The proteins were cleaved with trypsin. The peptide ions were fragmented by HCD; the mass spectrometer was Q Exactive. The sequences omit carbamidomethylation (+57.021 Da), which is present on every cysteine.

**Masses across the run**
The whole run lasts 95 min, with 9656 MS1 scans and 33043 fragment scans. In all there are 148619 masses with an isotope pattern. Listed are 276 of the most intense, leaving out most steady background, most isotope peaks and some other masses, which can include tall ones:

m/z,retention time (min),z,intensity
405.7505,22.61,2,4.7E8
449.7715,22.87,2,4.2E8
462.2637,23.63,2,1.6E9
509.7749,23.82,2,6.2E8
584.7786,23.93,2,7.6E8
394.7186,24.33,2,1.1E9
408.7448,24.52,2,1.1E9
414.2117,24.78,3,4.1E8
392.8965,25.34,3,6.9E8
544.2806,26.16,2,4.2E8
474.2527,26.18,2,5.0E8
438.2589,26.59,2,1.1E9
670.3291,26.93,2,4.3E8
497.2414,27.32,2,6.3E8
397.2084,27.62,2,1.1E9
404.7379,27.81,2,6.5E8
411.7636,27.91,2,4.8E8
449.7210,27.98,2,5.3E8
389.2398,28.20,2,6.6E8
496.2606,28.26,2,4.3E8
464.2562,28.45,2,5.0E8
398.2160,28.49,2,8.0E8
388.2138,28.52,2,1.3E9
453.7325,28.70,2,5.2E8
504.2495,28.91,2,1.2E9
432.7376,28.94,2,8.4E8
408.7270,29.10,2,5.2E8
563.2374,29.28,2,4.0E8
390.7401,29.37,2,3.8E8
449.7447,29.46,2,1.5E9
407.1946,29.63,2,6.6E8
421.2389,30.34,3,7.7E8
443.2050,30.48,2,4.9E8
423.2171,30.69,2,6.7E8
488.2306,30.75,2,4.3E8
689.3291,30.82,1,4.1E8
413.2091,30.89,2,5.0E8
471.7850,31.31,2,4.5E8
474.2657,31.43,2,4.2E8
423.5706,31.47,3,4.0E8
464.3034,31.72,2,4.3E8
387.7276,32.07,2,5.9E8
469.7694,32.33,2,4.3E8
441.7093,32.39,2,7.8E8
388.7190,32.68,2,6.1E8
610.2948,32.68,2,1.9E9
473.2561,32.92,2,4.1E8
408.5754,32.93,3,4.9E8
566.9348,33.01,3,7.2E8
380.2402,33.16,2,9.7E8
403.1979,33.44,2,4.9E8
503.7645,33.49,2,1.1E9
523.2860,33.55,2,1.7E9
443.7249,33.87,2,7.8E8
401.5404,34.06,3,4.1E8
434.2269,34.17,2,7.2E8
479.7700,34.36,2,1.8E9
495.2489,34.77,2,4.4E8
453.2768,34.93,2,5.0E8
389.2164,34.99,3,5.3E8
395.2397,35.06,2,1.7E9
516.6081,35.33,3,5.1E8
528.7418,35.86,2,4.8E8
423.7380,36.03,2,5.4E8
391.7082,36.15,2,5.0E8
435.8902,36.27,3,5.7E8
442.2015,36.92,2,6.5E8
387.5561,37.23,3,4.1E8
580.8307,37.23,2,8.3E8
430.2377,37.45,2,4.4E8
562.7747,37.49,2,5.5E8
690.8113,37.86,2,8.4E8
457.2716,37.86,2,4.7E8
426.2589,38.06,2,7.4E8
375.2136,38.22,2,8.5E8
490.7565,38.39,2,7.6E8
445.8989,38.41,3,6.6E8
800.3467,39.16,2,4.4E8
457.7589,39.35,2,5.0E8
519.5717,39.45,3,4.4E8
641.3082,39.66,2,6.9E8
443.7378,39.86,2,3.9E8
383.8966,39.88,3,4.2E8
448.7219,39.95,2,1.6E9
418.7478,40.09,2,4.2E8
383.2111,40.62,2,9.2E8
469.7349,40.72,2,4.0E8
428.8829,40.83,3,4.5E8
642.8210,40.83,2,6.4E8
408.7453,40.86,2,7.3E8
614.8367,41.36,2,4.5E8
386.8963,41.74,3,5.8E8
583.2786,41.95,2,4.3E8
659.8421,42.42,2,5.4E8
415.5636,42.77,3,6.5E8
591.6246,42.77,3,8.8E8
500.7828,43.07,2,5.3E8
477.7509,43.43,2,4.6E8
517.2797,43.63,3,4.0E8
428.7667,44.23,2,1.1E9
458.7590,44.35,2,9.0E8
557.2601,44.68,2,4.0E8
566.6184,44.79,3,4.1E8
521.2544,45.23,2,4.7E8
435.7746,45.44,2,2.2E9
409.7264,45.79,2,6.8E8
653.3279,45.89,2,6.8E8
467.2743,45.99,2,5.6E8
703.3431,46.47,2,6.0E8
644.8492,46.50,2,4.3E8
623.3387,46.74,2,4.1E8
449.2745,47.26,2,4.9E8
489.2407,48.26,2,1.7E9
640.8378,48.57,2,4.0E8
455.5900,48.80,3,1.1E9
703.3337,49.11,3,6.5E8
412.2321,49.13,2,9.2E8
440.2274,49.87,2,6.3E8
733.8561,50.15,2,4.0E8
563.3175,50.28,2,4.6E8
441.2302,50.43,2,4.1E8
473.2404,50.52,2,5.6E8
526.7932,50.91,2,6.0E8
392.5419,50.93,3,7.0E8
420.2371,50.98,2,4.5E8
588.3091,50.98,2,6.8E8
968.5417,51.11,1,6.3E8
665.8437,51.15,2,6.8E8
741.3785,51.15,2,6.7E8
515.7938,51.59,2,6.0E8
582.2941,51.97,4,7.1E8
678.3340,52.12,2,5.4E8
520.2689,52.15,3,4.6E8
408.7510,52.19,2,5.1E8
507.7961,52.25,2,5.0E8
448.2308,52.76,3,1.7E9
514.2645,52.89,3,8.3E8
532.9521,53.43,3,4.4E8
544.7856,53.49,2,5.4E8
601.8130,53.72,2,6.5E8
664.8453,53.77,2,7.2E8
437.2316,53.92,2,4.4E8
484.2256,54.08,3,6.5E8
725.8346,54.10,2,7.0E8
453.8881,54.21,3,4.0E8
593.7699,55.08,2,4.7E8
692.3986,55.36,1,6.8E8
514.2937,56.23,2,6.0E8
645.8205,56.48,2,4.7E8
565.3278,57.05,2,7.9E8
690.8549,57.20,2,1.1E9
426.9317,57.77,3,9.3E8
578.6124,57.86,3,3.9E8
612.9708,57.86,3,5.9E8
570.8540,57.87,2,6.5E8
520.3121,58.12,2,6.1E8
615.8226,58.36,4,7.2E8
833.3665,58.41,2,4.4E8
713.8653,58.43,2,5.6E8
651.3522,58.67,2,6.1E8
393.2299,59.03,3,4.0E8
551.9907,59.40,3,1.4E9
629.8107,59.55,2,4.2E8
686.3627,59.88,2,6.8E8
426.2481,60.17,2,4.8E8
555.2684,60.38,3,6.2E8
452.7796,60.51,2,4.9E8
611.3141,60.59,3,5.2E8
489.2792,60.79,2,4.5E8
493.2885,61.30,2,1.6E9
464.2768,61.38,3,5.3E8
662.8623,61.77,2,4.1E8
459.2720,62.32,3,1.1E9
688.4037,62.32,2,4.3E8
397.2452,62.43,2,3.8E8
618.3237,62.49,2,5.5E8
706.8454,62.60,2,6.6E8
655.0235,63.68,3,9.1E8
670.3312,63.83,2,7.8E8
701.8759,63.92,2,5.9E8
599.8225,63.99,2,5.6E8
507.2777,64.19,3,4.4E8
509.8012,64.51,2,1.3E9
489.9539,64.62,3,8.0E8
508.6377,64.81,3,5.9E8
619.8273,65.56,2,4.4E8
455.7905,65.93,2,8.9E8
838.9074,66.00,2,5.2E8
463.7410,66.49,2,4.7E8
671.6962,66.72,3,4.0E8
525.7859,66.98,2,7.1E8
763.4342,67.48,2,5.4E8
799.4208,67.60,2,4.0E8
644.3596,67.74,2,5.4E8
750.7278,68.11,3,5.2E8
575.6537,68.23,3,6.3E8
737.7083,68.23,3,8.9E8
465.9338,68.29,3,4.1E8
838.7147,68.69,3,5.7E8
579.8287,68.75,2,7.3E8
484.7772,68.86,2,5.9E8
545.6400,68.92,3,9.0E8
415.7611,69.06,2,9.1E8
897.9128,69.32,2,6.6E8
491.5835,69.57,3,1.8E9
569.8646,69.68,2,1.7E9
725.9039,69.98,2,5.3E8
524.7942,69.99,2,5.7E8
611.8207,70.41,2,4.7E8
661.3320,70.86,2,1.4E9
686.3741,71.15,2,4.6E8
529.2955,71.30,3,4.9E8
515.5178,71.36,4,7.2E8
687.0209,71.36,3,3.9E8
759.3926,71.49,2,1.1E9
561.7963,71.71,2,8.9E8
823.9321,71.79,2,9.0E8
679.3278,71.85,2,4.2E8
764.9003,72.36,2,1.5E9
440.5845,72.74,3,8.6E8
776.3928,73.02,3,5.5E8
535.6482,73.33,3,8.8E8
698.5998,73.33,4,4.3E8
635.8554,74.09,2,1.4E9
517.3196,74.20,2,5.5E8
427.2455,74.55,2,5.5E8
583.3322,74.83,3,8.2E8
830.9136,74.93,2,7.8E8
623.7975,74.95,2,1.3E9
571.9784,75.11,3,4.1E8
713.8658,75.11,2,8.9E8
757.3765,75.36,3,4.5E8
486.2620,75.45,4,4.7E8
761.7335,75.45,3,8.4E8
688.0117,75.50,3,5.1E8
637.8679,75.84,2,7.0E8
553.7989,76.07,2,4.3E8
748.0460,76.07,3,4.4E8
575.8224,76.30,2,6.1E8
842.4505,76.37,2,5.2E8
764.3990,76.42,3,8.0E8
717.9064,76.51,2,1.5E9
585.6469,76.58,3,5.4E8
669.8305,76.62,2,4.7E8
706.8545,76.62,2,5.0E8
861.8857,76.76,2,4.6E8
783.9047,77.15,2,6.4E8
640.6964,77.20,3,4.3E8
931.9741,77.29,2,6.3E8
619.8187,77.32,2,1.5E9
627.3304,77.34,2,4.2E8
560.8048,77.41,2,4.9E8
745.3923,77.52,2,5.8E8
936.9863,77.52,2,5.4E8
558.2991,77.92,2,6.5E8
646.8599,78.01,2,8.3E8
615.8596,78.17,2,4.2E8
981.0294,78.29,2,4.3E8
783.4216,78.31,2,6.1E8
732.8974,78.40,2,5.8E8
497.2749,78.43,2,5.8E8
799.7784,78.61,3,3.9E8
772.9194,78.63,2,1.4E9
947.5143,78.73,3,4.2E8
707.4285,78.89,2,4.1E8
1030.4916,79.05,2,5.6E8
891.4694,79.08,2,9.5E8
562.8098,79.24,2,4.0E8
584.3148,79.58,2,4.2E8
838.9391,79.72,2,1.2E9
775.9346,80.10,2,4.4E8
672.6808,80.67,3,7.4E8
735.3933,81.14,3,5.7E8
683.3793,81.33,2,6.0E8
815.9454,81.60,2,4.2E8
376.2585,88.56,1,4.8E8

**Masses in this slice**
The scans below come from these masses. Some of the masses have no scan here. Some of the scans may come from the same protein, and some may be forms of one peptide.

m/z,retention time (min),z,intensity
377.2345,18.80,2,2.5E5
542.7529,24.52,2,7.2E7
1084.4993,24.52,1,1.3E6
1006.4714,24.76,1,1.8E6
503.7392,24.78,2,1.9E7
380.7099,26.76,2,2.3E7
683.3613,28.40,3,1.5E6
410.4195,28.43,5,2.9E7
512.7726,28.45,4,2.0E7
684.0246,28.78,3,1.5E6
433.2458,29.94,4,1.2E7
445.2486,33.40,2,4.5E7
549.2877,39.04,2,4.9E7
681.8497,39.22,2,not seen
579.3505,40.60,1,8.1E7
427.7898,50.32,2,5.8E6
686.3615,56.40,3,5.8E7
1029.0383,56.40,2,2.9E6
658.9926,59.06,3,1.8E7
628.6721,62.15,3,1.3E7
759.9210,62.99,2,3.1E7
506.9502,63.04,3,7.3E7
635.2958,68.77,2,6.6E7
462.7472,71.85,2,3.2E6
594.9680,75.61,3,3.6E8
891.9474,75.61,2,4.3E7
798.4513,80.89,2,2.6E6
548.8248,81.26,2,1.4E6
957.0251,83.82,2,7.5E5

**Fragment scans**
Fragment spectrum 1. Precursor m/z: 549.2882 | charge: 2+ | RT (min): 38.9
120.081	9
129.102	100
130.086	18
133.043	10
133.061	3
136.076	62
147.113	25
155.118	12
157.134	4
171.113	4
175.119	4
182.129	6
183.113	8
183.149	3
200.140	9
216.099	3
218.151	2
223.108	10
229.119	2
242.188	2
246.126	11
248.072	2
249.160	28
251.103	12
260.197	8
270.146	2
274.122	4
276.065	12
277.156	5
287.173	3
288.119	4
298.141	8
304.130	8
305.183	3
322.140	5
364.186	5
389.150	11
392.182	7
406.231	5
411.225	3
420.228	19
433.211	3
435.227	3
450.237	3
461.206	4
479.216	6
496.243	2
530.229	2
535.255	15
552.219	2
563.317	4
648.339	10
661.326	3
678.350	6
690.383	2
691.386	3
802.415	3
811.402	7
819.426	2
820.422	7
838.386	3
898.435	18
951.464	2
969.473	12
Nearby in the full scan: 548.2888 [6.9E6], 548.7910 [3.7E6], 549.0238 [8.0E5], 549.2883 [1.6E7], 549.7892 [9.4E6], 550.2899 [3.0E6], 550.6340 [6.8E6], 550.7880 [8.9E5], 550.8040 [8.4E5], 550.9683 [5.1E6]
Rank 1: KASYLDCIK
Confidence in the match: 99%
Matched peaks: [(129.102, "y1-H2O"), (130.086, "y1-NH3"), (133.043, "Imm-C(cam)"), (136.076, "Imm-Y"), (147.113, "y1"), (182.129, "b2-H2O"), (183.113, "b2-NH3"), (200.140, "b2"), (223.108, "int(SY-CO)"), (229.119, "int(LD)"), (242.188, "y2-H2O"), (246.126, "int(CI-CO)"), (248.072, "int(DC-CO)"), (249.160, "int(YL-CO)"), (251.103, "int(SY)"), (260.197, "y2"), (270.146, "b3-NH3"), (274.122, "int(CI)"), (276.065, "int(DC)"), (277.156, "int(YL)"), (287.173, "b3"), (304.130, "int(ASY-H2O)"), (322.140, "int(ASY)"), (364.186, "int(SYL)"), (389.150, "int(LDC)"), (392.182, "int(YLD)"), (420.228, "y3"), (433.211, "b4-NH3"), (435.227, "int(ASYL)"), (450.237, "b4"), (479.216, "int(SYLD)"), (535.255, "y4"), (563.317, "b5"), (648.339, "y5"), (661.326, "b6-NH3"), (678.350, "b6"), (811.402, "y6"), (838.386, "b7"), (898.435, "y7"), (951.464, "b8"), (969.473, "y8")]

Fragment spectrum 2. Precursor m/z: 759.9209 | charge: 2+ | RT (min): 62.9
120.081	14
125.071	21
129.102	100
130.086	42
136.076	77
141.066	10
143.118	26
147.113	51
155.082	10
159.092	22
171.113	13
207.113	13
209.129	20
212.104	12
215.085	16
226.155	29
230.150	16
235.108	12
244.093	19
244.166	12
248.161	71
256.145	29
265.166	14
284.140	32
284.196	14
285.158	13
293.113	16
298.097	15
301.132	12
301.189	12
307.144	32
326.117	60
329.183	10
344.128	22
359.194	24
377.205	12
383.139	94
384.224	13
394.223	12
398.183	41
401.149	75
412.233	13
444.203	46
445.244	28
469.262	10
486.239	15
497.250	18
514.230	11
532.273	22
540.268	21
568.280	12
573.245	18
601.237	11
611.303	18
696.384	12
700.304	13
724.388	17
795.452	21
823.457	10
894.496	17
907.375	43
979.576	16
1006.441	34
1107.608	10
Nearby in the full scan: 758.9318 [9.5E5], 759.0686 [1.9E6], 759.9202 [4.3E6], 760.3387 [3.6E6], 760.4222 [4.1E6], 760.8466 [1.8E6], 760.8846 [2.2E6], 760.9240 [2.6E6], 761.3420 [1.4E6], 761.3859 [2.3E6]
Rank 1: KPWNVAVLAYETK
Confidence in the match: 99%
Matched peaks: [(129.102, "y1-H2O"), (130.086, "y1-NH3"), (136.076, "Imm-Y"), (147.113, "y1"), (159.092, "Imm-W"), (209.129, "b2-NH3"), (226.155, "b2"), (230.150, "y2-H2O"), (248.161, "y2"), (284.196, "int(AVL)"), (285.158, "int(NVA)"), (359.194, "y3-H2O"), (377.205, "y3"), (384.224, "int(NVAV)"), (394.223, "b3-H2O"), (398.183, "int(PWN)"), (412.233, "b3"), (497.250, "int(PWNV)"), (540.268, "y4"), (611.303, "y5"), (696.384, "b6"), (724.388, "y6"), (795.452, "b7"), (823.457, "y7"), (894.496, "y8"), (979.576, "b9"), (1107.608, "y10")]

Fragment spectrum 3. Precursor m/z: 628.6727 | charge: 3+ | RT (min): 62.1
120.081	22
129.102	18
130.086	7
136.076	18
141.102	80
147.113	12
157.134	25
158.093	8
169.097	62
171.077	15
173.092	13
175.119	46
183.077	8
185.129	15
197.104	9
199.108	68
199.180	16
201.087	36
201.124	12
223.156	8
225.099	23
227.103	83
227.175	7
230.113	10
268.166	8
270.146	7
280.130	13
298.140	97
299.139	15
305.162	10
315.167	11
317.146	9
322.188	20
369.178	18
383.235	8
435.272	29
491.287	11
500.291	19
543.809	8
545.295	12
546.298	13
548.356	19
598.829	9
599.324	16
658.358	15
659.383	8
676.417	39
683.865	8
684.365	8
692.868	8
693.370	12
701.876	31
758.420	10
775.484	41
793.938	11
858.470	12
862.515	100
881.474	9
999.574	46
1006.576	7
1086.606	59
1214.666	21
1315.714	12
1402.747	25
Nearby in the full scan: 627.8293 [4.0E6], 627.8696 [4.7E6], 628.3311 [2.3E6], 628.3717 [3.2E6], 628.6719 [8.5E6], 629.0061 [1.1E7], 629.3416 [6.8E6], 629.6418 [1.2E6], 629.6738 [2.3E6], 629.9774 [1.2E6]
Rank 1: APEAISTQSHSVQILFR
Confidence in the match: 99%
Matched peaks: [(120.081, "Imm-F"), (141.102, "a2"), (157.134, "int(AI-CO)"), (158.093, "y1-NH3"), (169.097, "b2"), (173.092, "int(EA-CO)"), (175.119, "y1"), (183.077, "int(EA-H2O)"), (185.129, "int(AI)"), (197.104, "int(SH-CO)"), (199.108, "int(PE-CO)"), (199.180, "int(IL-CO)"), (201.087, "int(EA)"), (201.124, "int(IS)"), (225.099, "int(SH)"), (227.103, "int(PE)"), (227.175, "int(IL)"), (230.113, "int(TQ)"), (270.146, "a3"), (280.130, "b3-H2O"), (298.140, "b3"), (305.162, "y2-NH3"), (315.167, "int(SVQ)"), (317.146, "int(STQ)"), (322.188, "y2"), (369.178, "b4"), (435.272, "y3"), (491.287, "y8-H2O²⁺"), (500.291, "y8²⁺"), (543.809, "y9²⁺"), (548.356, "y4"), (598.829, "y10-H2O²⁺"), (599.324, "y10-NH3²⁺"), (658.358, "y11²⁺"), (659.383, "y5-NH3"), (676.417, "y5"), (692.868, "y12-H2O²⁺"), (693.370, "y12-NH3²⁺"), (701.876, "y12²⁺"), (758.420, "y13²⁺"), (775.484, "y6"), (793.938, "y14²⁺"), (862.515, "y7"), (999.574, "y8"), (1086.606, "y9"), (1214.666, "y10"), (1315.714, "y11"), (1402.747, "y12")]

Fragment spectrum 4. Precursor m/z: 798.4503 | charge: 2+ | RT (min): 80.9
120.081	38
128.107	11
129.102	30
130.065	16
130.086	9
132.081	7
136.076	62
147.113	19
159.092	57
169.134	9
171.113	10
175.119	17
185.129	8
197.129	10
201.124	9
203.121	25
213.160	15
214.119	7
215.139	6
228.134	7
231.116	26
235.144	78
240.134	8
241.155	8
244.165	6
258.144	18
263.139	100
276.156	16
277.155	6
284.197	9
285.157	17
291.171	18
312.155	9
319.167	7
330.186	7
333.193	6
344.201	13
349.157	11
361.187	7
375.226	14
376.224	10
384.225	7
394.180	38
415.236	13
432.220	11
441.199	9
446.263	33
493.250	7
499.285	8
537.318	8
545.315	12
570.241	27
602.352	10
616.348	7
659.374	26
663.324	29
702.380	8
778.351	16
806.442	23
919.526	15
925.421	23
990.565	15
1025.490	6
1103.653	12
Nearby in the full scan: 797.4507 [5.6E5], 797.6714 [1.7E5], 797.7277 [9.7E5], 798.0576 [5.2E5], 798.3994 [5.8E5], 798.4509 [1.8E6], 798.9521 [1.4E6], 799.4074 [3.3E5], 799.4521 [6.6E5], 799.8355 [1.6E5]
Rank 1: YVIYIERVQREK
Confidence in the match: 75%
Matched peaks: [(129.102, "y1-H2O"), (130.086, "y1-NH3"), (136.076, "Imm-Y"), (147.113, "y1"), (235.144, "a2"), (258.144, "y2-H2O"), (263.139, "b2"), (276.156, "y2"), (376.224, "b3")]

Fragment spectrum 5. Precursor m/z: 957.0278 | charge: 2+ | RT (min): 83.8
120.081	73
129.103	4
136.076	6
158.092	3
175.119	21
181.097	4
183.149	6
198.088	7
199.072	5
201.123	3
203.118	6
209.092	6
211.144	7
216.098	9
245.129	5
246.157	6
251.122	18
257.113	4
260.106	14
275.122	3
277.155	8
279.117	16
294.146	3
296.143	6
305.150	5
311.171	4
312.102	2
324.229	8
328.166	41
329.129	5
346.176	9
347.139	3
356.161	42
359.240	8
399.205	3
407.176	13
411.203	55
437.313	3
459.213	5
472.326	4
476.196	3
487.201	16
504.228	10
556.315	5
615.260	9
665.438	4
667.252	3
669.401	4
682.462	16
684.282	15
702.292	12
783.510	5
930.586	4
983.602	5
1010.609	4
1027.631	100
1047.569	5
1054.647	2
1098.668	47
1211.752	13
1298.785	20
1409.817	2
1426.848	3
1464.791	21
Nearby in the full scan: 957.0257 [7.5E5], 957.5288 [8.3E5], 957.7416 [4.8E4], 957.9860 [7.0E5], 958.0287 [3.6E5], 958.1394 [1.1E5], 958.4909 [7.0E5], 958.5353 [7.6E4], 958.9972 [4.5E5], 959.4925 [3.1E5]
Rank 1: [Gln->pyro-Glu]-QPFMQSLAPFTPIILAR
Confidence in the match: 90%
Matched peaks: [(120.081, "Imm-F"), (158.092, "y1-NH3"), (175.119, "y1"), (181.097, "a2"), (183.149, "int(PI-CO)"), (198.088, "int(QS-H2O)"), (201.123, "int(SL)"), (209.092, "b2"), (211.144, "int(PI)"), (216.098, "int(QS)"), (245.129, "int(PF)"), (246.157, "y2"), (251.122, "int(FM-CO)"), (260.106, "int(MQ)"), (279.117, "int(FM)"), (324.229, "int(PII)"), (328.166, "a3"), (329.129, "int(MQS-H2O)"), (346.176, "int(PFT)"), (347.139, "int(MQS)"), (356.161, "b3"), (359.240, "y3"), (407.176, "int(FMQ)"), (437.313, "int(PIIL)"), (472.326, "y4"), (487.201, "b4"), (504.228, "int(PFMQ)"), (556.315, "int(PFTPI)"), (615.260, "b5"), (665.438, "y6-NH3"), (669.401, "int(PFTPII)"), (682.462, "y6"), (684.282, "b6-H2O"), (702.292, "b6"), (783.510, "y7"), (930.586, "y8"), (1010.609, "y9-NH3"), (1027.631, "y9"), (1098.668, "y10"), (1211.752, "y11"), (1298.785, "y12"), (1409.817, "y13-NH3"), (1426.848, "y13")]

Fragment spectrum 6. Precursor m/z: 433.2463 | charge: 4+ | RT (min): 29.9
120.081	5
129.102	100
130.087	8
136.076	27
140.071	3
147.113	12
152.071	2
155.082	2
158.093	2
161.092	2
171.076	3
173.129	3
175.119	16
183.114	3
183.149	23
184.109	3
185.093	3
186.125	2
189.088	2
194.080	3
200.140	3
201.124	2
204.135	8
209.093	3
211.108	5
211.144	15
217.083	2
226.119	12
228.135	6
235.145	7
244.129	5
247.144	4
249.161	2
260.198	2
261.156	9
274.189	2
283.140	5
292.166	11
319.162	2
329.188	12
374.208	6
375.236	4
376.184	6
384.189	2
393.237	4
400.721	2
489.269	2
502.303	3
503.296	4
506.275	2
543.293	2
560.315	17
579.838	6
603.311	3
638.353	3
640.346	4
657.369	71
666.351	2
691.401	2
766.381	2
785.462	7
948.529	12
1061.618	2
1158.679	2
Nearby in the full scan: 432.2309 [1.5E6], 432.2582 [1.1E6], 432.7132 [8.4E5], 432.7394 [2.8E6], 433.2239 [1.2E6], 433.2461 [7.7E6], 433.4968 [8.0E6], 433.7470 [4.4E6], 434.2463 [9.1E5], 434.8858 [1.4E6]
Rank 1: VQTDKPIYKPGQTVR
Confidence in the match: 99%
Matched peaks: [(136.076, "Imm-Y"), (155.082, "int(PG)"), (158.093, "y1-NH3"), (173.129, "int(TV-CO)"), (175.119, "y1"), (183.114, "int(TV-H2O)"), (183.149, "int(PI-CO)"), (189.088, "int(TD-CO)"), (200.140, "a2"), (201.124, "int(TV)"), (211.108, "b2-NH3"), (211.144, "int(PI)"), (217.083, "int(TD)"), (228.135, "b2"), (244.129, "int(DK)"), (274.189, "y2"), (283.140, "int(PGQ)"), (292.166, "int(YK)"), (374.208, "int(PIY)"), (375.236, "y3"), (384.189, "int(PGQT)"), (393.237, "y7²⁺"), (502.303, "int(KPIY)"), (503.296, "y4"), (543.293, "y5-NH3"), (560.315, "y5"), (579.838, "y10²⁺"), (640.346, "y6-NH3"), (657.369, "y6"), (785.462, "y7"), (948.529, "y8"), (1061.618, "y9")]

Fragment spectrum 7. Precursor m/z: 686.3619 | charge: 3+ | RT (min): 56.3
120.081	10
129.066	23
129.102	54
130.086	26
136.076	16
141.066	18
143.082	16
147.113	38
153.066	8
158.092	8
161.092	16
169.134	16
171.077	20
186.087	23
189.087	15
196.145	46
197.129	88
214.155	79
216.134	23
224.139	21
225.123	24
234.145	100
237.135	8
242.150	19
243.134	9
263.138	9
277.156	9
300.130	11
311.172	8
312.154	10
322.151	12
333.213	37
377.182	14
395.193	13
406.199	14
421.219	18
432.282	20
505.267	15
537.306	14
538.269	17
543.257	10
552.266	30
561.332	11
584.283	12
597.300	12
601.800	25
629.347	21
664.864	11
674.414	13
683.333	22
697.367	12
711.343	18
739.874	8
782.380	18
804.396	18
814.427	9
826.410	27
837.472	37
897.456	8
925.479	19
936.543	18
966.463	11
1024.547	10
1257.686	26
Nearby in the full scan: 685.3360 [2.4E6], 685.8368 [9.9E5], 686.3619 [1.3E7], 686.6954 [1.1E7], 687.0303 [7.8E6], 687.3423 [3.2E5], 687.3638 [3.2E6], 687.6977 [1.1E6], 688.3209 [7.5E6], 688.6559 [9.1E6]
Rank 1: QLSTGQNAPSHVYLEVVSK
Confidence in the match: 99%
Matched peaks: [(129.102, "y1-H2O"), (130.086, "y1-NH3"), (136.076, "Imm-Y"), (147.113, "y1"), (158.092, "int(GQ-CO)"), (161.092, "int(ST-CO)"), (171.077, "int(ST-H2O)"), (186.087, "int(GQ)"), (189.087, "int(ST)"), (214.155, "a2"), (216.134, "y2-H2O"), (224.139, "b2-H2O"), (225.123, "b2-NH3"), (234.145, "y2"), (237.135, "int(HV)"), (242.150, "b2"), (243.134, "int(LE)"), (263.138, "int(VY)"), (277.156, "int(YL)"), (300.130, "int(GQN)"), (311.172, "b3-H2O"), (312.154, "b3-NH3"), (322.151, "int(PSH)"), (333.213, "y3"), (406.199, "int(YLE)"), (421.219, "int(PSHV)"), (432.282, "y4"), (505.267, "int(VYLE)"), (537.306, "y9²⁺"), (552.266, "b11-H2O²⁺"), (584.283, "int(PSHVY)"), (597.300, "b6-H2O"), (601.800, "b12-H2O²⁺"), (629.347, "y11²⁺"), (664.864, "y12²⁺"), (674.414, "y6"), (683.333, "b13-H2O²⁺"), (697.367, "int(PSHVYL)"), (711.343, "b7-H2O"), (739.874, "b14-H2O²⁺"), (782.380, "b8-H2O"), (804.396, "b15-H2O²⁺"), (814.427, "y15²⁺"), (837.472, "y7"), (936.543, "y8"), (966.463, "b10-H2O"), (1257.686, "y11")]

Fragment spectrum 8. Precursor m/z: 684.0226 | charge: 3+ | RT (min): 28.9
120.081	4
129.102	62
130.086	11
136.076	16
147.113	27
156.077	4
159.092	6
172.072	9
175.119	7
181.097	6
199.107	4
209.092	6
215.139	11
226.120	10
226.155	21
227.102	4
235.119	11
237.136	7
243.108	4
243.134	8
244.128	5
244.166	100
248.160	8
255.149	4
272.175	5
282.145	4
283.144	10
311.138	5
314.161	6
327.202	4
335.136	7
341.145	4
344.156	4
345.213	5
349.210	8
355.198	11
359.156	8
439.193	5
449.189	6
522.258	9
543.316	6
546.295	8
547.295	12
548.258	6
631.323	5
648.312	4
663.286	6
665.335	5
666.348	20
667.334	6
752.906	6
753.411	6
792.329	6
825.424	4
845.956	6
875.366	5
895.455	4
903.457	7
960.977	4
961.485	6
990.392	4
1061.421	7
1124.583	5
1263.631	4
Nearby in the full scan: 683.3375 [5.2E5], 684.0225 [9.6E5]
Rank 1: KDN[Deamidated]SVHWERPQKPTTPK picked at isotope +1
Confidence in the match: 90%
Matched peaks: [(129.102, "y1-H2O"), (130.086, "y1-NH3"), (147.113, "y1"), (159.092, "Imm-W"), (226.120, "b2-H2O"), (226.155, "y2-H2O"), (227.102, "b2-NH3"), (244.128, "b2"), (244.166, "y2"), (327.202, "y3-H2O"), (341.145, "b3-H2O"), (345.213, "y3"), (359.156, "b3"), (439.193, "int(N[Deamidated]SVH)"), (543.316, "y5"), (752.906, "y12²⁺"), (753.411, "y12²⁺+i"), (845.956, "y14²⁺"), (903.457, "b15²⁺"), (960.977, "y16²⁺"), (961.485, "y16²⁺+i")]

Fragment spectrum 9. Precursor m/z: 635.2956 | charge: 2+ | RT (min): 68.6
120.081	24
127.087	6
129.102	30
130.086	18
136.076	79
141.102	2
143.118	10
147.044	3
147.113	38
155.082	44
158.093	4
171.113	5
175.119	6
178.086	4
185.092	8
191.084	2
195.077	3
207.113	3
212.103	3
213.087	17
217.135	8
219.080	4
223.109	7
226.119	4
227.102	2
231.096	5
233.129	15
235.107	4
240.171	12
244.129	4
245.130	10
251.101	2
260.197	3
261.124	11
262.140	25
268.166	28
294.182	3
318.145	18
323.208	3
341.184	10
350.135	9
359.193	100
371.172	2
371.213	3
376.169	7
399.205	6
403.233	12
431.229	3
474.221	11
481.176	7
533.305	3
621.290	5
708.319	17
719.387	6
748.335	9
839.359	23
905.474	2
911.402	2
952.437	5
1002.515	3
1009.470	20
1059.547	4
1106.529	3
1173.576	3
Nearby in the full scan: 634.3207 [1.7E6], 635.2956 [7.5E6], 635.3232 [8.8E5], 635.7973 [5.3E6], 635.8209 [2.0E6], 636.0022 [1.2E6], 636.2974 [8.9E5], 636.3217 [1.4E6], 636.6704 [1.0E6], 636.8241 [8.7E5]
Rank 1: YPGIMSFDPDK
Confidence in the match: 99%
Matched peaks: [(120.081, "Imm-F"), (127.087, "int(PG-CO)"), (129.102, "y1-H2O"), (130.086, "y1-NH3"), (136.076, "Imm-Y"), (143.118, "int(GI-CO)"), (147.113, "y1"), (155.082, "int(PG)"), (171.113, "int(GI)"), (185.092, "int(DP-CO)"), (191.084, "int(MS-CO)"), (207.113, "int(SF-CO)"), (213.087, "int(DP)"), (217.135, "int(IM-CO)"), (219.080, "int(MS)"), (233.129, "a2"), (235.107, "int(SF)"), (244.129, "y2-H2O"), (245.130, "int(IM)"), (261.124, "b2"), (262.140, "y2"), (268.166, "int(PGI)"), (318.145, "b3"), (341.184, "y3-H2O"), (350.135, "int(SFD)"), (359.193, "y3"), (399.205, "int(PGIM)"), (403.233, "a4"), (431.229, "b4"), (474.221, "y4"), (481.176, "int(MSFD)"), (621.290, "y5"), (708.319, "y6"), (839.359, "y7"), (911.402, "b8"), (952.437, "y8"), (1009.470, "y9"), (1106.529, "y10")]

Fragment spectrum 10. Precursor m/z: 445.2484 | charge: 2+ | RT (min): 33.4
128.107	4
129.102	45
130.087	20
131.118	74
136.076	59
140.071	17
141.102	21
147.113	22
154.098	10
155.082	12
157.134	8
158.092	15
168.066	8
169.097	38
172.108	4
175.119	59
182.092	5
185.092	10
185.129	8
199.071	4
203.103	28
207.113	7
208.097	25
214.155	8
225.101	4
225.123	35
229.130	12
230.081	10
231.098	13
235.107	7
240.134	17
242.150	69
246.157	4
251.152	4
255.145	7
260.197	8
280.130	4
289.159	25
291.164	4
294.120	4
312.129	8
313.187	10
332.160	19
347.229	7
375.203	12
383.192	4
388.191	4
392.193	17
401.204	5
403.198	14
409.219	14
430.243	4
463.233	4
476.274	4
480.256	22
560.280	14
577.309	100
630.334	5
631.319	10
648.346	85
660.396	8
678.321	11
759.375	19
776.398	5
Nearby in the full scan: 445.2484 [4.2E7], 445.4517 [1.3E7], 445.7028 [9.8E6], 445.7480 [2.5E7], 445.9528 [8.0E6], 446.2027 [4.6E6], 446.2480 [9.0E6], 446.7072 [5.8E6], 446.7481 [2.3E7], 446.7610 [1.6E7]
Rank 1: LQAPAYAR
Confidence in the match: 99%
Matched peaks: [(136.076, "Imm-Y"), (141.102, "int(AP-CO)"), (158.092, "y1-NH3"), (169.097, "int(AP)"), (175.119, "y1"), (207.113, "int(AY-CO)"), (214.155, "a2"), (225.123, "b2-NH3"), (229.130, "y2-NH3"), (235.107, "int(AY)"), (240.134, "int(APA)"), (242.150, "b2"), (246.157, "y2"), (289.159, "y5²⁺"), (313.187, "b3"), (332.160, "int(PAY)"), (392.193, "y3-NH3"), (403.198, "int(APAY)"), (409.219, "y3"), (463.233, "y4-NH3"), (480.256, "y4"), (560.280, "y5-NH3"), (577.309, "y5"), (631.319, "y6-NH3"), (648.346, "y6"), (759.375, "y7-NH3"), (776.398, "y7")]

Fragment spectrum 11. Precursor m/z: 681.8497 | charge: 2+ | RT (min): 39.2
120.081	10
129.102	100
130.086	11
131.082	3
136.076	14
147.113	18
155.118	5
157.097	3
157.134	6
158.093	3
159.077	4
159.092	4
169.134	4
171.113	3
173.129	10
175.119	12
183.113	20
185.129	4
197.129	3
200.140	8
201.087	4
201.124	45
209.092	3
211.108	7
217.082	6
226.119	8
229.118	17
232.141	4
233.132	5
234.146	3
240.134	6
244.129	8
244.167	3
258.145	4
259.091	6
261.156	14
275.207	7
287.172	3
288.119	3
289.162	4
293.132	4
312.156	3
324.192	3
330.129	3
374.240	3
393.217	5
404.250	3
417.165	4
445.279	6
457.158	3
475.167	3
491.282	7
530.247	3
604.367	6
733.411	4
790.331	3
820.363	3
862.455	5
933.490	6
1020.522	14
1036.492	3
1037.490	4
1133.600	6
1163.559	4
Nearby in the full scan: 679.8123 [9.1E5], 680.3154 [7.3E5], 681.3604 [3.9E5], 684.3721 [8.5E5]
Rank 1: AKSEEEMLAINK
Confidence in the match: 99%
Matched peaks: [(129.102, "y1-H2O"), (130.086, "y1-NH3"), (147.113, "y1"), (183.113, "b2-NH3"), (200.140, "b2"), (244.129, "y2-NH3"), (261.156, "y2"), (287.172, "b3"), (374.240, "y3"), (445.279, "y4"), (1163.559, "y10")]
Probably mixed in: EVLSAEELSEKK (2+), giving b2 229.118, y2 275.207, y3 404.250, y4 491.282, y5 604.367, y6 733.411, y7 862.455, y8 933.490, y9 1020.522, y10 1133.600

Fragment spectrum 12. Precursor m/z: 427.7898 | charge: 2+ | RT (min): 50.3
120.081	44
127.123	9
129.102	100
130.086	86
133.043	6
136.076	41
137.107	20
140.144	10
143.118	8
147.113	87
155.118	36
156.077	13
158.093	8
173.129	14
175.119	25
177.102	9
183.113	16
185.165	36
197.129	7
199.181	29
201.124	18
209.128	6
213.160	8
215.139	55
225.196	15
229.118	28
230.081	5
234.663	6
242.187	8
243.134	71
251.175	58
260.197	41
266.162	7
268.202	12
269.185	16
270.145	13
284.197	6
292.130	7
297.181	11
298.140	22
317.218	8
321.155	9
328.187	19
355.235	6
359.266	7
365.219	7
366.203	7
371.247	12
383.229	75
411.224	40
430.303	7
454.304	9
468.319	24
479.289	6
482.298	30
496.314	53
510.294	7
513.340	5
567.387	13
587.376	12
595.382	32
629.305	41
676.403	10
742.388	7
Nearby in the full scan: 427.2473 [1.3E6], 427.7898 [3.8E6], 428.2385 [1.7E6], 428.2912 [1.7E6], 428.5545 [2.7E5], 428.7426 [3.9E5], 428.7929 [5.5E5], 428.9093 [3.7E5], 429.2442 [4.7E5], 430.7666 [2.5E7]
Rank 1: GLITPIIK
Confidence in the match: 35%
Matched peaks: [(129.102, "y1-H2O"), (130.086, "y1-NH3"), (143.118, "a2"), (147.113, "y1"), (242.187, "y2-H2O"), (260.197, "y2"), (284.197, "b3"), (454.304, "a5"), (482.298, "b5"), (567.387, "a6"), (595.382, "b6")]

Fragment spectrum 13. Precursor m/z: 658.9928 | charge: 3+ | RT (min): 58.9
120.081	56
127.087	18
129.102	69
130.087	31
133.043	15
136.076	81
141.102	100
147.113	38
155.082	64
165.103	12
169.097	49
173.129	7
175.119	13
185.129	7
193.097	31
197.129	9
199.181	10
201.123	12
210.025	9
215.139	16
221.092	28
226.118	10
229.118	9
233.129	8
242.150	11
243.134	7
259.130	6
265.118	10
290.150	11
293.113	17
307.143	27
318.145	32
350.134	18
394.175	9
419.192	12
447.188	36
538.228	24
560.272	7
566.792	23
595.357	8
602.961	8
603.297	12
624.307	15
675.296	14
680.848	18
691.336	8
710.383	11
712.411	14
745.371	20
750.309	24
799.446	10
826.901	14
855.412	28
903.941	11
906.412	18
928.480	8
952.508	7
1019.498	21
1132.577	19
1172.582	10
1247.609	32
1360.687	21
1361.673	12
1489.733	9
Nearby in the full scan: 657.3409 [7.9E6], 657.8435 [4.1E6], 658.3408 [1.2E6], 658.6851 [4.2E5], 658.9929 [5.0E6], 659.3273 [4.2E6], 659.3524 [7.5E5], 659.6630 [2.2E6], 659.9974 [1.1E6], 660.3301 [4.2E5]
Rank 1: PAPGYEIDIIRPDGSSCK
Confidence in the match: 90%
Matched peaks: [(127.087, "int(PG-CO)"), (129.102, "y1-H2O"), (130.087, "y1-NH3"), (133.043, "Imm-C(cam)"), (136.076, "Imm-Y"), (141.102, "a2"), (147.113, "y1"), (155.082, "int(PG)"), (169.097, "b2"), (193.097, "int(GY-CO)"), (201.123, "int(ID-CO)"), (215.139, "int(EI-CO)"), (221.092, "int(GY)"), (226.118, "int(APG)"), (229.118, "int(ID)"), (243.134, "int(EI)"), (265.118, "int(YE-CO)"), (293.113, "int(YE)"), (307.143, "y2"), (318.145, "int(PGY)"), (350.134, "int(GYE)"), (394.175, "y3"), (447.188, "int(PGYE)"), (538.228, "y5"), (560.272, "int(PGYEI)"), (566.792, "y10²⁺"), (602.961, "y16³⁺"), (603.297, "y16³⁺+i"), (624.307, "y11²⁺"), (675.296, "int(PGYEID)"), (680.848, "y12²⁺"), (745.371, "y13²⁺"), (750.309, "y7"), (826.901, "y14²⁺"), (855.412, "y15²⁺"), (903.941, "y16²⁺"), (906.412, "y8"), (1019.498, "y9"), (1132.577, "y10"), (1247.609, "y11"), (1360.687, "y12"), (1489.733, "y13")]

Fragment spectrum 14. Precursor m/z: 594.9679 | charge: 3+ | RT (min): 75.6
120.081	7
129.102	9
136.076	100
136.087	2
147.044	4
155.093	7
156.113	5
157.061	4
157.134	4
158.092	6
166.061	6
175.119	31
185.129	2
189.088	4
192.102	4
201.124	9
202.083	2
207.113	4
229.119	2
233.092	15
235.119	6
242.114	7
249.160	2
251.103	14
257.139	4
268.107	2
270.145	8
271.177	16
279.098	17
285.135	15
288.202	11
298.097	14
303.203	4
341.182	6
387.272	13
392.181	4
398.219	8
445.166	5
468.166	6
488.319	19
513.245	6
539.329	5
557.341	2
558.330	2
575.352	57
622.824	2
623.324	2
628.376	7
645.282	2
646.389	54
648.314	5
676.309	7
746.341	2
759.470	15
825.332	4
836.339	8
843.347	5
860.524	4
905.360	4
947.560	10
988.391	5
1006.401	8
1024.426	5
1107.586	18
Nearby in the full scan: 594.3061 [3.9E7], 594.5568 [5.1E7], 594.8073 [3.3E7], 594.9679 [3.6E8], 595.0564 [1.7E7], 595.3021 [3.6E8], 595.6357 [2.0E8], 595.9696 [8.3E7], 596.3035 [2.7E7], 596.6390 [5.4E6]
Rank 1: YDLFHCSTLASTVLR
Confidence in the match: 99%
Matched peaks: [(120.081, "Imm-F"), (136.076, "Imm-Y"), (157.134, "int(LA-CO)"), (158.092, "y1-NH3"), (175.119, "y1"), (185.129, "int(LA)"), (189.088, "int(ST)"), (201.124, "int(TV)"), (229.119, "int(DL)"), (251.103, "a2"), (257.139, "int(FH-CO)"), (271.177, "y2-NH3"), (279.098, "b2"), (285.135, "int(FH)"), (288.202, "y2"), (298.097, "int(HC)"), (387.272, "y3"), (392.181, "b3"), (398.219, "int(LFH)"), (445.166, "int(FHC)"), (488.319, "y4"), (513.245, "int(DLFH)"), (557.341, "y5-H2O"), (558.330, "y5-NH3"), (575.352, "y5"), (622.824, "y11²⁺"), (623.324, "y11²⁺+i"), (628.376, "y6-H2O"), (646.389, "y6"), (648.314, "a5"), (676.309, "b5"), (759.470, "y7"), (836.339, "b6"), (860.524, "y8"), (905.360, "b7-H2O"), (947.560, "y9"), (1006.401, "b8-H2O"), (1024.426, "b8"), (1107.586, "y10")]

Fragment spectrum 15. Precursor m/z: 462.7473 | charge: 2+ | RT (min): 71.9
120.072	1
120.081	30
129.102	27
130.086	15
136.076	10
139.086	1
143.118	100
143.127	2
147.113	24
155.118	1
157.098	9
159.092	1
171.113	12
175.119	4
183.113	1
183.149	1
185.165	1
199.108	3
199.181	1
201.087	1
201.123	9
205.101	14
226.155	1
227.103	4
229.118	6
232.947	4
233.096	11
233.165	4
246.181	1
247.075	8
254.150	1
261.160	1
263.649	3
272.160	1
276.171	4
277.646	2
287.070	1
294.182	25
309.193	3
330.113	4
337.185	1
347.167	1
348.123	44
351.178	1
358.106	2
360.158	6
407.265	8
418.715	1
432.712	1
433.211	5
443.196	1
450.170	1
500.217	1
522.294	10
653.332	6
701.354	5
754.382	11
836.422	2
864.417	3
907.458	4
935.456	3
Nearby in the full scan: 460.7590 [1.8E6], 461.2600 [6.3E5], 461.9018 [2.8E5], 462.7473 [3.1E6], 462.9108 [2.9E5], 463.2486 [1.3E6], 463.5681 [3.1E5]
Rank 1: GITMDLFK
Confidence in the match: 99%
Matched peaks: [(120.081, "Imm-F"), (129.102, "y1-H2O"), (130.086, "y1-NH3"), (143.118, "a2"), (147.113, "y1"), (171.113, "b2"), (201.123, "int(DL-CO)"), (205.101, "int(TM-CO)"), (229.118, "int(DL)"), (233.096, "int(TM)"), (233.165, "int(LF-CO)"), (247.075, "int(MD)"), (254.150, "b3-H2O"), (261.160, "int(LF)"), (272.160, "b3"), (276.171, "y2-H2O"), (294.182, "y2"), (330.113, "int(TMD-H2O)"), (348.123, "int(TMD)"), (360.158, "int(MDL)"), (407.265, "y3"), (500.217, "b5-H2O"), (522.294, "y4"), (653.332, "y5"), (754.382, "y6")]

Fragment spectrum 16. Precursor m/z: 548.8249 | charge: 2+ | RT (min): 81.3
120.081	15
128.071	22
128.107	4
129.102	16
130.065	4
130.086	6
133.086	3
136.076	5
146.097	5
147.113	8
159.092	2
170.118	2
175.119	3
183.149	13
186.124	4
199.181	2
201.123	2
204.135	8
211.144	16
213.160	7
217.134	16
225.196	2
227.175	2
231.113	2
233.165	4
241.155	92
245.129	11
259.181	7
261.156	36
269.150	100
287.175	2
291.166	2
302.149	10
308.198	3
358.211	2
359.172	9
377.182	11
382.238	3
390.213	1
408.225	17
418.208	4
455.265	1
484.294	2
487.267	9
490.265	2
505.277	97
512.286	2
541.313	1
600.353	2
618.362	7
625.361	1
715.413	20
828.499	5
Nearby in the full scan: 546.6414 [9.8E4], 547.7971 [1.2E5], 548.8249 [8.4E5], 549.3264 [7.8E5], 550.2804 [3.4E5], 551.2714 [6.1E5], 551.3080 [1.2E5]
Rank 1: [Delta:H(2)C(2)]-IEIPLPFGGK
Confidence in the match: 90%
Matched peaks: [(120.081, "Imm-F"), (129.102, "y1-H2O"), (130.086, "y1-NH3"), (147.113, "y1"), (183.149, "int(IP-CO)"), (186.124, "y2-H2O"), (204.135, "y2"), (211.144, "int(IP)"), (217.134, "int(PF-CO)"), (241.155, "a2"), (245.129, "int(PF)"), (261.156, "y3"), (269.150, "b2"), (302.149, "int(PFG)"), (308.198, "int(PLP)"), (358.211, "y7²⁺"), (359.172, "int(PFGG)"), (382.238, "b3"), (390.213, "y4-H2O"), (408.225, "y4"), (455.265, "int(PLPF)"), (505.277, "y5"), (512.286, "int(PLPFG)"), (618.362, "y6"), (715.413, "y7"), (828.499, "y8")]

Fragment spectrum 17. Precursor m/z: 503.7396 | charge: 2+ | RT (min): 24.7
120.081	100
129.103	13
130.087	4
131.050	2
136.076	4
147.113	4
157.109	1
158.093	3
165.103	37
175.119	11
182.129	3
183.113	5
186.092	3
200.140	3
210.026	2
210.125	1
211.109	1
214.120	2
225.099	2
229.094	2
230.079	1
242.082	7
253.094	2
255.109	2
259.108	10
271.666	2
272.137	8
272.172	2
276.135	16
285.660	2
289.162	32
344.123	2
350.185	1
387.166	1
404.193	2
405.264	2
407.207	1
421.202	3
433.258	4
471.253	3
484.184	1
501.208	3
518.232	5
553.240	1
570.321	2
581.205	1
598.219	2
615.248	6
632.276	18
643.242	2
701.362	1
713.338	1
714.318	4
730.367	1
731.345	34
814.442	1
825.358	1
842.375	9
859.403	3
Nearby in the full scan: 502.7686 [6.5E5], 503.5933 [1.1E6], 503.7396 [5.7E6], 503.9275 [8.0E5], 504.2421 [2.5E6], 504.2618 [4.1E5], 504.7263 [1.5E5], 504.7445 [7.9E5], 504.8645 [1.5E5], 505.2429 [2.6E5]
Rank 1: FQVNNN[Deamidated]NR
Confidence in the match: 98%
Matched peaks: [(120.081, "Imm-F"), (157.109, "y1-H2O"), (158.093, "y1-NH3"), (175.119, "y1"), (214.120, "int(VN)"), (229.094, "int(NN)"), (230.079, "int(NN[Deamidated])"), (259.108, "b2-NH3"), (272.137, "y2-NH3"), (276.135, "b2"), (289.162, "y2"), (344.123, "int(NNN[Deamidated])"), (387.166, "y3-NH3"), (404.193, "y3"), (501.208, "y4-NH3"), (518.232, "y4"), (615.248, "y5-NH3"), (632.276, "y5"), (714.318, "y6-NH3"), (731.345, "y6"), (842.375, "y7-NH3"), (859.403, "y7")]

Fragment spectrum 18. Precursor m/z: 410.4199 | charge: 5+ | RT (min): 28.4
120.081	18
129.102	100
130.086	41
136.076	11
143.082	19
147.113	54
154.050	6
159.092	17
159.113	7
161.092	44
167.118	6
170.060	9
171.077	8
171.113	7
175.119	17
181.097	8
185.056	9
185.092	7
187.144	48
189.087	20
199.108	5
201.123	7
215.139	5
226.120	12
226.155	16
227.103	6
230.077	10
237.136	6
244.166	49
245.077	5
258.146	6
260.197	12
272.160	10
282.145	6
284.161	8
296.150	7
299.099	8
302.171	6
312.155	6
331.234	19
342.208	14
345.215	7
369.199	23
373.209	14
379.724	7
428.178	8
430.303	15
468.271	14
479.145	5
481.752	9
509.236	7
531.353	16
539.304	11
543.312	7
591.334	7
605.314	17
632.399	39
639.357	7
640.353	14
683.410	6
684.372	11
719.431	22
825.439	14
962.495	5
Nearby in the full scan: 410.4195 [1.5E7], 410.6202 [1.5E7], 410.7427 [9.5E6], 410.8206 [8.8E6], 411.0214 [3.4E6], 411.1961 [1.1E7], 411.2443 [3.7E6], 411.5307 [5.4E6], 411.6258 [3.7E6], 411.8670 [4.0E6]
Rank 1: KDNSVHWERPQKPTTPK
Confidence in the match: 90%
Matched peaks: [(129.102, "y1-H2O"), (130.086, "y1-NH3"), (147.113, "y1"), (159.092, "Imm-W"), (171.077, "b3-NH3²⁺"), (226.120, "b2-H2O"), (226.155, "y2-H2O"), (227.103, "b2-NH3"), (244.166, "y2"), (272.160, "y5²⁺"), (345.215, "y3"), (428.178, "b4-NH3"), (543.312, "y5"), (591.334, "y10²⁺"), (684.372, "y11²⁺")]
Probably mixed in: SM[Oxidation]DEITAVGHR (3+), giving y1 175.119, y3 369.199, y4 468.271, b4 479.145, y5 539.304, y6 640.353

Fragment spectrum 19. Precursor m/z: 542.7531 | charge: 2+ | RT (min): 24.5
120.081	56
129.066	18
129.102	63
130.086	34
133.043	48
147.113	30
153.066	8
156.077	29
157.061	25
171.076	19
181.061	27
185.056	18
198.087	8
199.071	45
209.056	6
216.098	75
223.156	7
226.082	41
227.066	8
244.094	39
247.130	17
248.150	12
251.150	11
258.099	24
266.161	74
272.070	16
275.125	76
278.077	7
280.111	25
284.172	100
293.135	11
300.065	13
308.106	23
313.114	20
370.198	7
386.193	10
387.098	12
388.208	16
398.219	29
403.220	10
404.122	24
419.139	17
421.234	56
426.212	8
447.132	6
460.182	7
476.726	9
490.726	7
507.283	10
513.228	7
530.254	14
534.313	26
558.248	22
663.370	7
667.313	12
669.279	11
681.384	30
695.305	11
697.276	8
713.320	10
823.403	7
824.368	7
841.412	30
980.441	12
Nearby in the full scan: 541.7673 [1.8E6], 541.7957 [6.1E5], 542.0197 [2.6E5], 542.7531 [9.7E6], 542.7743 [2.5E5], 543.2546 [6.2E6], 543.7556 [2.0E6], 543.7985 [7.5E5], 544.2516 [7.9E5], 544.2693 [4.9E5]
Rank 1: NECFLHHK
Confidence in the match: 99%
Matched peaks: [(120.081, "Imm-F"), (129.102, "y1-H2O"), (130.086, "y1-NH3"), (133.043, "Imm-C(cam)"), (147.113, "y1"), (216.098, "a2"), (226.082, "b2-H2O"), (227.066, "b2-NH3"), (244.094, "b2"), (266.161, "y2-H2O"), (284.172, "y2"), (387.098, "b3-NH3"), (388.208, "int(LHH)"), (398.219, "int(FLH)"), (403.220, "y3-H2O"), (404.122, "b3"), (421.234, "y3"), (476.726, "y7-H2O²⁺"), (534.313, "y4"), (558.248, "int(CFLH)"), (681.384, "y5"), (841.412, "y6")]

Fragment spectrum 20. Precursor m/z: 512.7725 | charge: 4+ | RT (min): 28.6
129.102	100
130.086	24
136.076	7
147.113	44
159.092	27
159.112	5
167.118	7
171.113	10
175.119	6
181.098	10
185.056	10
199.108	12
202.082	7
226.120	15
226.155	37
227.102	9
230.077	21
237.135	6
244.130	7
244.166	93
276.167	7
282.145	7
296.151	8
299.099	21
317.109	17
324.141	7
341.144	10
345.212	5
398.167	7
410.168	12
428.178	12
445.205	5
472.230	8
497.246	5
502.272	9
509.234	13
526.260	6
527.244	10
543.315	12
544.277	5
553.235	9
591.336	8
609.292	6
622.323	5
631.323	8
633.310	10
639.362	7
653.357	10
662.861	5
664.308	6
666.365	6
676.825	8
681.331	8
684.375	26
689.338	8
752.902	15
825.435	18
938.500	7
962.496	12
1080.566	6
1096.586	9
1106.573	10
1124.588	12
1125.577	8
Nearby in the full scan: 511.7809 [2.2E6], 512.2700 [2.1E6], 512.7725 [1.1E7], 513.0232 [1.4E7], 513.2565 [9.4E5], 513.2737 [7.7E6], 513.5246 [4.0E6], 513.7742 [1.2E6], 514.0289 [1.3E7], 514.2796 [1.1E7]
The same neutral mass as scan 18, in a different charge state and at about the same time. Shared peaks include that scan's y1, y2, y3, y5, y10²⁺ and y11²⁺.
Rank 1: KDNSVHWERPQKPTTPK
Confidence in the match: 99%
Matched peaks: [(129.102, "y1-H2O"), (130.086, "y1-NH3"), (147.113, "y1"), (159.092, "Imm-W"), (171.113, "int(PT-CO)"), (181.098, "int(PT-H2O)"), (199.108, "int(PT)"), (202.082, "int(NS)"), (226.120, "b2-H2O"), (226.155, "y2-H2O"), (227.102, "b2-NH3"), (230.077, "int(DN)"), (237.135, "int(VH)"), (244.130, "b2"), (244.166, "y2"), (299.099, "int(DNS-H2O)"), (317.109, "int(DNS)"), (341.144, "b3-NH3"), (345.212, "y3"), (428.178, "b4-NH3"), (445.205, "b4"), (472.230, "int(WER)"), (502.272, "y12³⁺"), (526.260, "b5-H2O"), (527.244, "b5-NH3"), (543.315, "y5"), (544.277, "b5"), (591.336, "y10²⁺"), (609.292, "int(HWER)"), (664.308, "b6-NH3"), (681.331, "b6"), (684.375, "y11²⁺"), (689.338, "b11²⁺"), (752.902, "y12²⁺")]

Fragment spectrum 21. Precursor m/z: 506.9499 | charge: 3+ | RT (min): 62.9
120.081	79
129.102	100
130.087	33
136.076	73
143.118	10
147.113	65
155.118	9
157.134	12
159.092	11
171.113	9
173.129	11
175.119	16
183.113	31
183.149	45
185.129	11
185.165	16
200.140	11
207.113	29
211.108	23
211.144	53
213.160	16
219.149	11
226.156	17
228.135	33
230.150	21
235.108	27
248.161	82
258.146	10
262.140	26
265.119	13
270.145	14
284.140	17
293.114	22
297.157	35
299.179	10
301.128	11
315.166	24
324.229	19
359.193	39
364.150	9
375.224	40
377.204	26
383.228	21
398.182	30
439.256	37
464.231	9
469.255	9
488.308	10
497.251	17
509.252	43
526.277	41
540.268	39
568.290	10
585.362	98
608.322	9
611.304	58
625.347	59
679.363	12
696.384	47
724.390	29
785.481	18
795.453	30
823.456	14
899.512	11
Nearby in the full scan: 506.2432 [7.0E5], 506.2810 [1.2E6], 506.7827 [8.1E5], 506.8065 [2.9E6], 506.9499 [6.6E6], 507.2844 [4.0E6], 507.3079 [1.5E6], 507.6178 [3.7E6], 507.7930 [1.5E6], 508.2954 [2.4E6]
Same neutral mass as scan 2, at another charge and at about the same time. Shared peaks include that scan's b7, y1, y2, y3, y4, y5, y6 and y7.
Rank 1: KPWNVAVLAYETK
Confidence in the match: 99%
Matched peaks: [(129.102, "y1-H2O"), (130.087, "y1-NH3"), (136.076, "Imm-Y"), (143.118, "int(VA-CO)"), (147.113, "y1"), (157.134, "int(LA-CO)"), (159.092, "Imm-W"), (171.113, "int(VA)"), (185.129, "int(LA)"), (185.165, "int(VL-CO)"), (207.113, "int(AY-CO)"), (213.160, "int(VL)"), (226.156, "b2"), (230.150, "y2-H2O"), (235.108, "int(AY)"), (248.161, "y2"), (265.119, "int(YE-CO)"), (284.140, "int(PW)"), (293.114, "int(YE)"), (301.128, "int(WN)"), (359.193, "y3-H2O"), (364.150, "int(AYE)"), (377.204, "y3"), (398.182, "int(PWN)"), (497.251, "int(PWNV)"), (509.252, "b4-NH3"), (526.277, "b4"), (540.268, "y4"), (568.290, "int(PWNVA)"), (608.322, "b5-NH3"), (611.304, "y5"), (625.347, "b5"), (679.363, "b6-NH3"), (696.384, "b6"), (724.390, "y6"), (795.453, "b7"), (823.456, "y7")]

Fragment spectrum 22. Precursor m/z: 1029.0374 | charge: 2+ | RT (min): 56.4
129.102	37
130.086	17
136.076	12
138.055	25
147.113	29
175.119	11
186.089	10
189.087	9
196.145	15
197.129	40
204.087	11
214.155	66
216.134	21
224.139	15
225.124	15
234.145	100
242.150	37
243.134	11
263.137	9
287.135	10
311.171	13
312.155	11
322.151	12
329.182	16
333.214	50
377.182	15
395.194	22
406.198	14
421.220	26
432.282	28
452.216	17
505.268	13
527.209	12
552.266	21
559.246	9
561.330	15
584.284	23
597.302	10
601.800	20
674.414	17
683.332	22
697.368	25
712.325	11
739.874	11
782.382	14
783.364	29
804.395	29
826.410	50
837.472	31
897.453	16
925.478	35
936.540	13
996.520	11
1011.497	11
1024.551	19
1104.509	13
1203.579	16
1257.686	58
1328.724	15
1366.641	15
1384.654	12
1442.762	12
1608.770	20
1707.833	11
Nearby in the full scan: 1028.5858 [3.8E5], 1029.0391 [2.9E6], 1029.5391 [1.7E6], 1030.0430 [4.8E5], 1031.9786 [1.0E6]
Same neutral mass as scan 7, in a different charge state and at about the same time. The peaks in common include that scan's y1, y2, y3, y4, y6, y7, y8 and y11.
Rank 1: QLSTGQNAPSHVYLEVVSK
Confidence in the match: 99%
Matched peaks: [(129.102, "y1-H2O"), (130.086, "y1-NH3"), (136.076, "Imm-Y"), (147.113, "y1"), (186.089, "int(GQ)"), (189.087, "int(ST)"), (214.155, "a2"), (216.134, "y2-H2O"), (224.139, "b2-H2O"), (225.124, "b2-NH3"), (234.145, "y2"), (242.150, "b2"), (243.134, "int(LE)"), (263.137, "int(VY)"), (287.135, "int(TGQ)"), (311.171, "b3-H2O"), (312.155, "b3-NH3"), (322.151, "int(PSH)"), (329.182, "b3"), (333.214, "y3"), (406.198, "int(YLE)"), (421.220, "int(PSHV)"), (432.282, "y4"), (505.268, "int(VYLE)"), (552.266, "b11-H2O²⁺"), (561.330, "y5"), (584.284, "int(PSHVY)"), (597.302, "b6-H2O"), (601.800, "b12-H2O²⁺"), (674.414, "y6"), (683.332, "b13-H2O²⁺"), (697.368, "int(PSHVYL)"), (712.325, "b7-NH3"), (739.874, "b14-H2O²⁺"), (782.382, "b8-H2O"), (783.364, "b8-NH3"), (804.395, "b15-H2O²⁺"), (837.472, "y7"), (936.540, "y8"), (1104.509, "b11-NH3"), (1203.579, "b12-NH3"), (1257.686, "y11"), (1328.724, "y12"), (1366.641, "b13-NH3"), (1442.762, "y13"), (1608.770, "b15-NH3"), (1707.833, "b16-NH3")]

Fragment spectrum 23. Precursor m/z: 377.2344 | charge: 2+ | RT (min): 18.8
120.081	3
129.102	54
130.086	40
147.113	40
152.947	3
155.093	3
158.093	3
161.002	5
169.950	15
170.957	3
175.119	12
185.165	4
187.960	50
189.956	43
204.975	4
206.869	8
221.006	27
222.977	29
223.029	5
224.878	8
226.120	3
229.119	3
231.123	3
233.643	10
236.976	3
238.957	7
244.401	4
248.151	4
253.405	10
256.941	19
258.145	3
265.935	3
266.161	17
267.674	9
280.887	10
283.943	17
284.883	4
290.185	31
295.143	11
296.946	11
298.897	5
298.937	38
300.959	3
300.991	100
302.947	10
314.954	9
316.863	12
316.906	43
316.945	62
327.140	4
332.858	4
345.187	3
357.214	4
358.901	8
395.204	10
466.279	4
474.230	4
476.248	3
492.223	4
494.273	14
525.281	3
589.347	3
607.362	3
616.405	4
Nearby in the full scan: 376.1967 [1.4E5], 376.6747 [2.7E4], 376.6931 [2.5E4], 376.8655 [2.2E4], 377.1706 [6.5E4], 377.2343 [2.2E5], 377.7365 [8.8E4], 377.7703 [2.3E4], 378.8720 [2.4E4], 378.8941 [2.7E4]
Rank 1: HSVAVIK
Confidence in the match: 55%
Matched peaks: [(129.102, "y1-H2O"), (130.086, "y1-NH3"), (147.113, "y1"), (395.204, "b4"), (466.279, "a5"), (494.273, "b5"), (589.347, "b6-H2O"), (607.362, "b6"), (616.405, "y6")]

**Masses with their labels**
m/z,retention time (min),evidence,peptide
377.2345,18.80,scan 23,HSVAVIK (uncertain)
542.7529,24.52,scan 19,NECFLHHK
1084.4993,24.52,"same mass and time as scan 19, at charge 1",NECFLHHK
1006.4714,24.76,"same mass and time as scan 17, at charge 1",FQVNNN[Deamidated]NR
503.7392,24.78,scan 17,FQVNNN[Deamidated]NR
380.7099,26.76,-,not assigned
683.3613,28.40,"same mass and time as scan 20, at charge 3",KDNSVHWERPQKPTTPK
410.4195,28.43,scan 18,KDNSVHWERPQKPTTPK
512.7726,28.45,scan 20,KDNSVHWERPQKPTTPK
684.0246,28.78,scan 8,KDN[Deamidated]SVHWERPQKPTTPK picked at isotope +1
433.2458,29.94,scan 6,VQTDKPIYKPGQTVR
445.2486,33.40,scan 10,LQAPAYAR
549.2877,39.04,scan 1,KASYLDCIK
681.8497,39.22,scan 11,AKSEEEMLAINK
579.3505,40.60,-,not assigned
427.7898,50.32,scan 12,GLITPIIK (only a guess)
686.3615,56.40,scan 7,QLSTGQNAPSHVYLEVVSK
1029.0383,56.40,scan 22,QLSTGQNAPSHVYLEVVSK
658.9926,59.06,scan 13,PAPGYEIDIIRPDGSSCK
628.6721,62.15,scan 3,APEAISTQSHSVQILFR
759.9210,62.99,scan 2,KPWNVAVLAYETK
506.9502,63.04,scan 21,KPWNVAVLAYETK
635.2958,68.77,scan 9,YPGIMSFDPDK
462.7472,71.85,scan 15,GITMDLFK
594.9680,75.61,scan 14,YDLFHCSTLASTVLR
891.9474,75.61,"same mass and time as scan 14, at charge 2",YDLFHCSTLASTVLR
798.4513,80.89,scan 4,YVIYIERVQREK (uncertain)
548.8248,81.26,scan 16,[Delta:H(2)C(2)]-IEIPLPFGGK
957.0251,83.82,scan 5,[Gln->pyro-Glu]-QPFMQSLAPFTPIILAR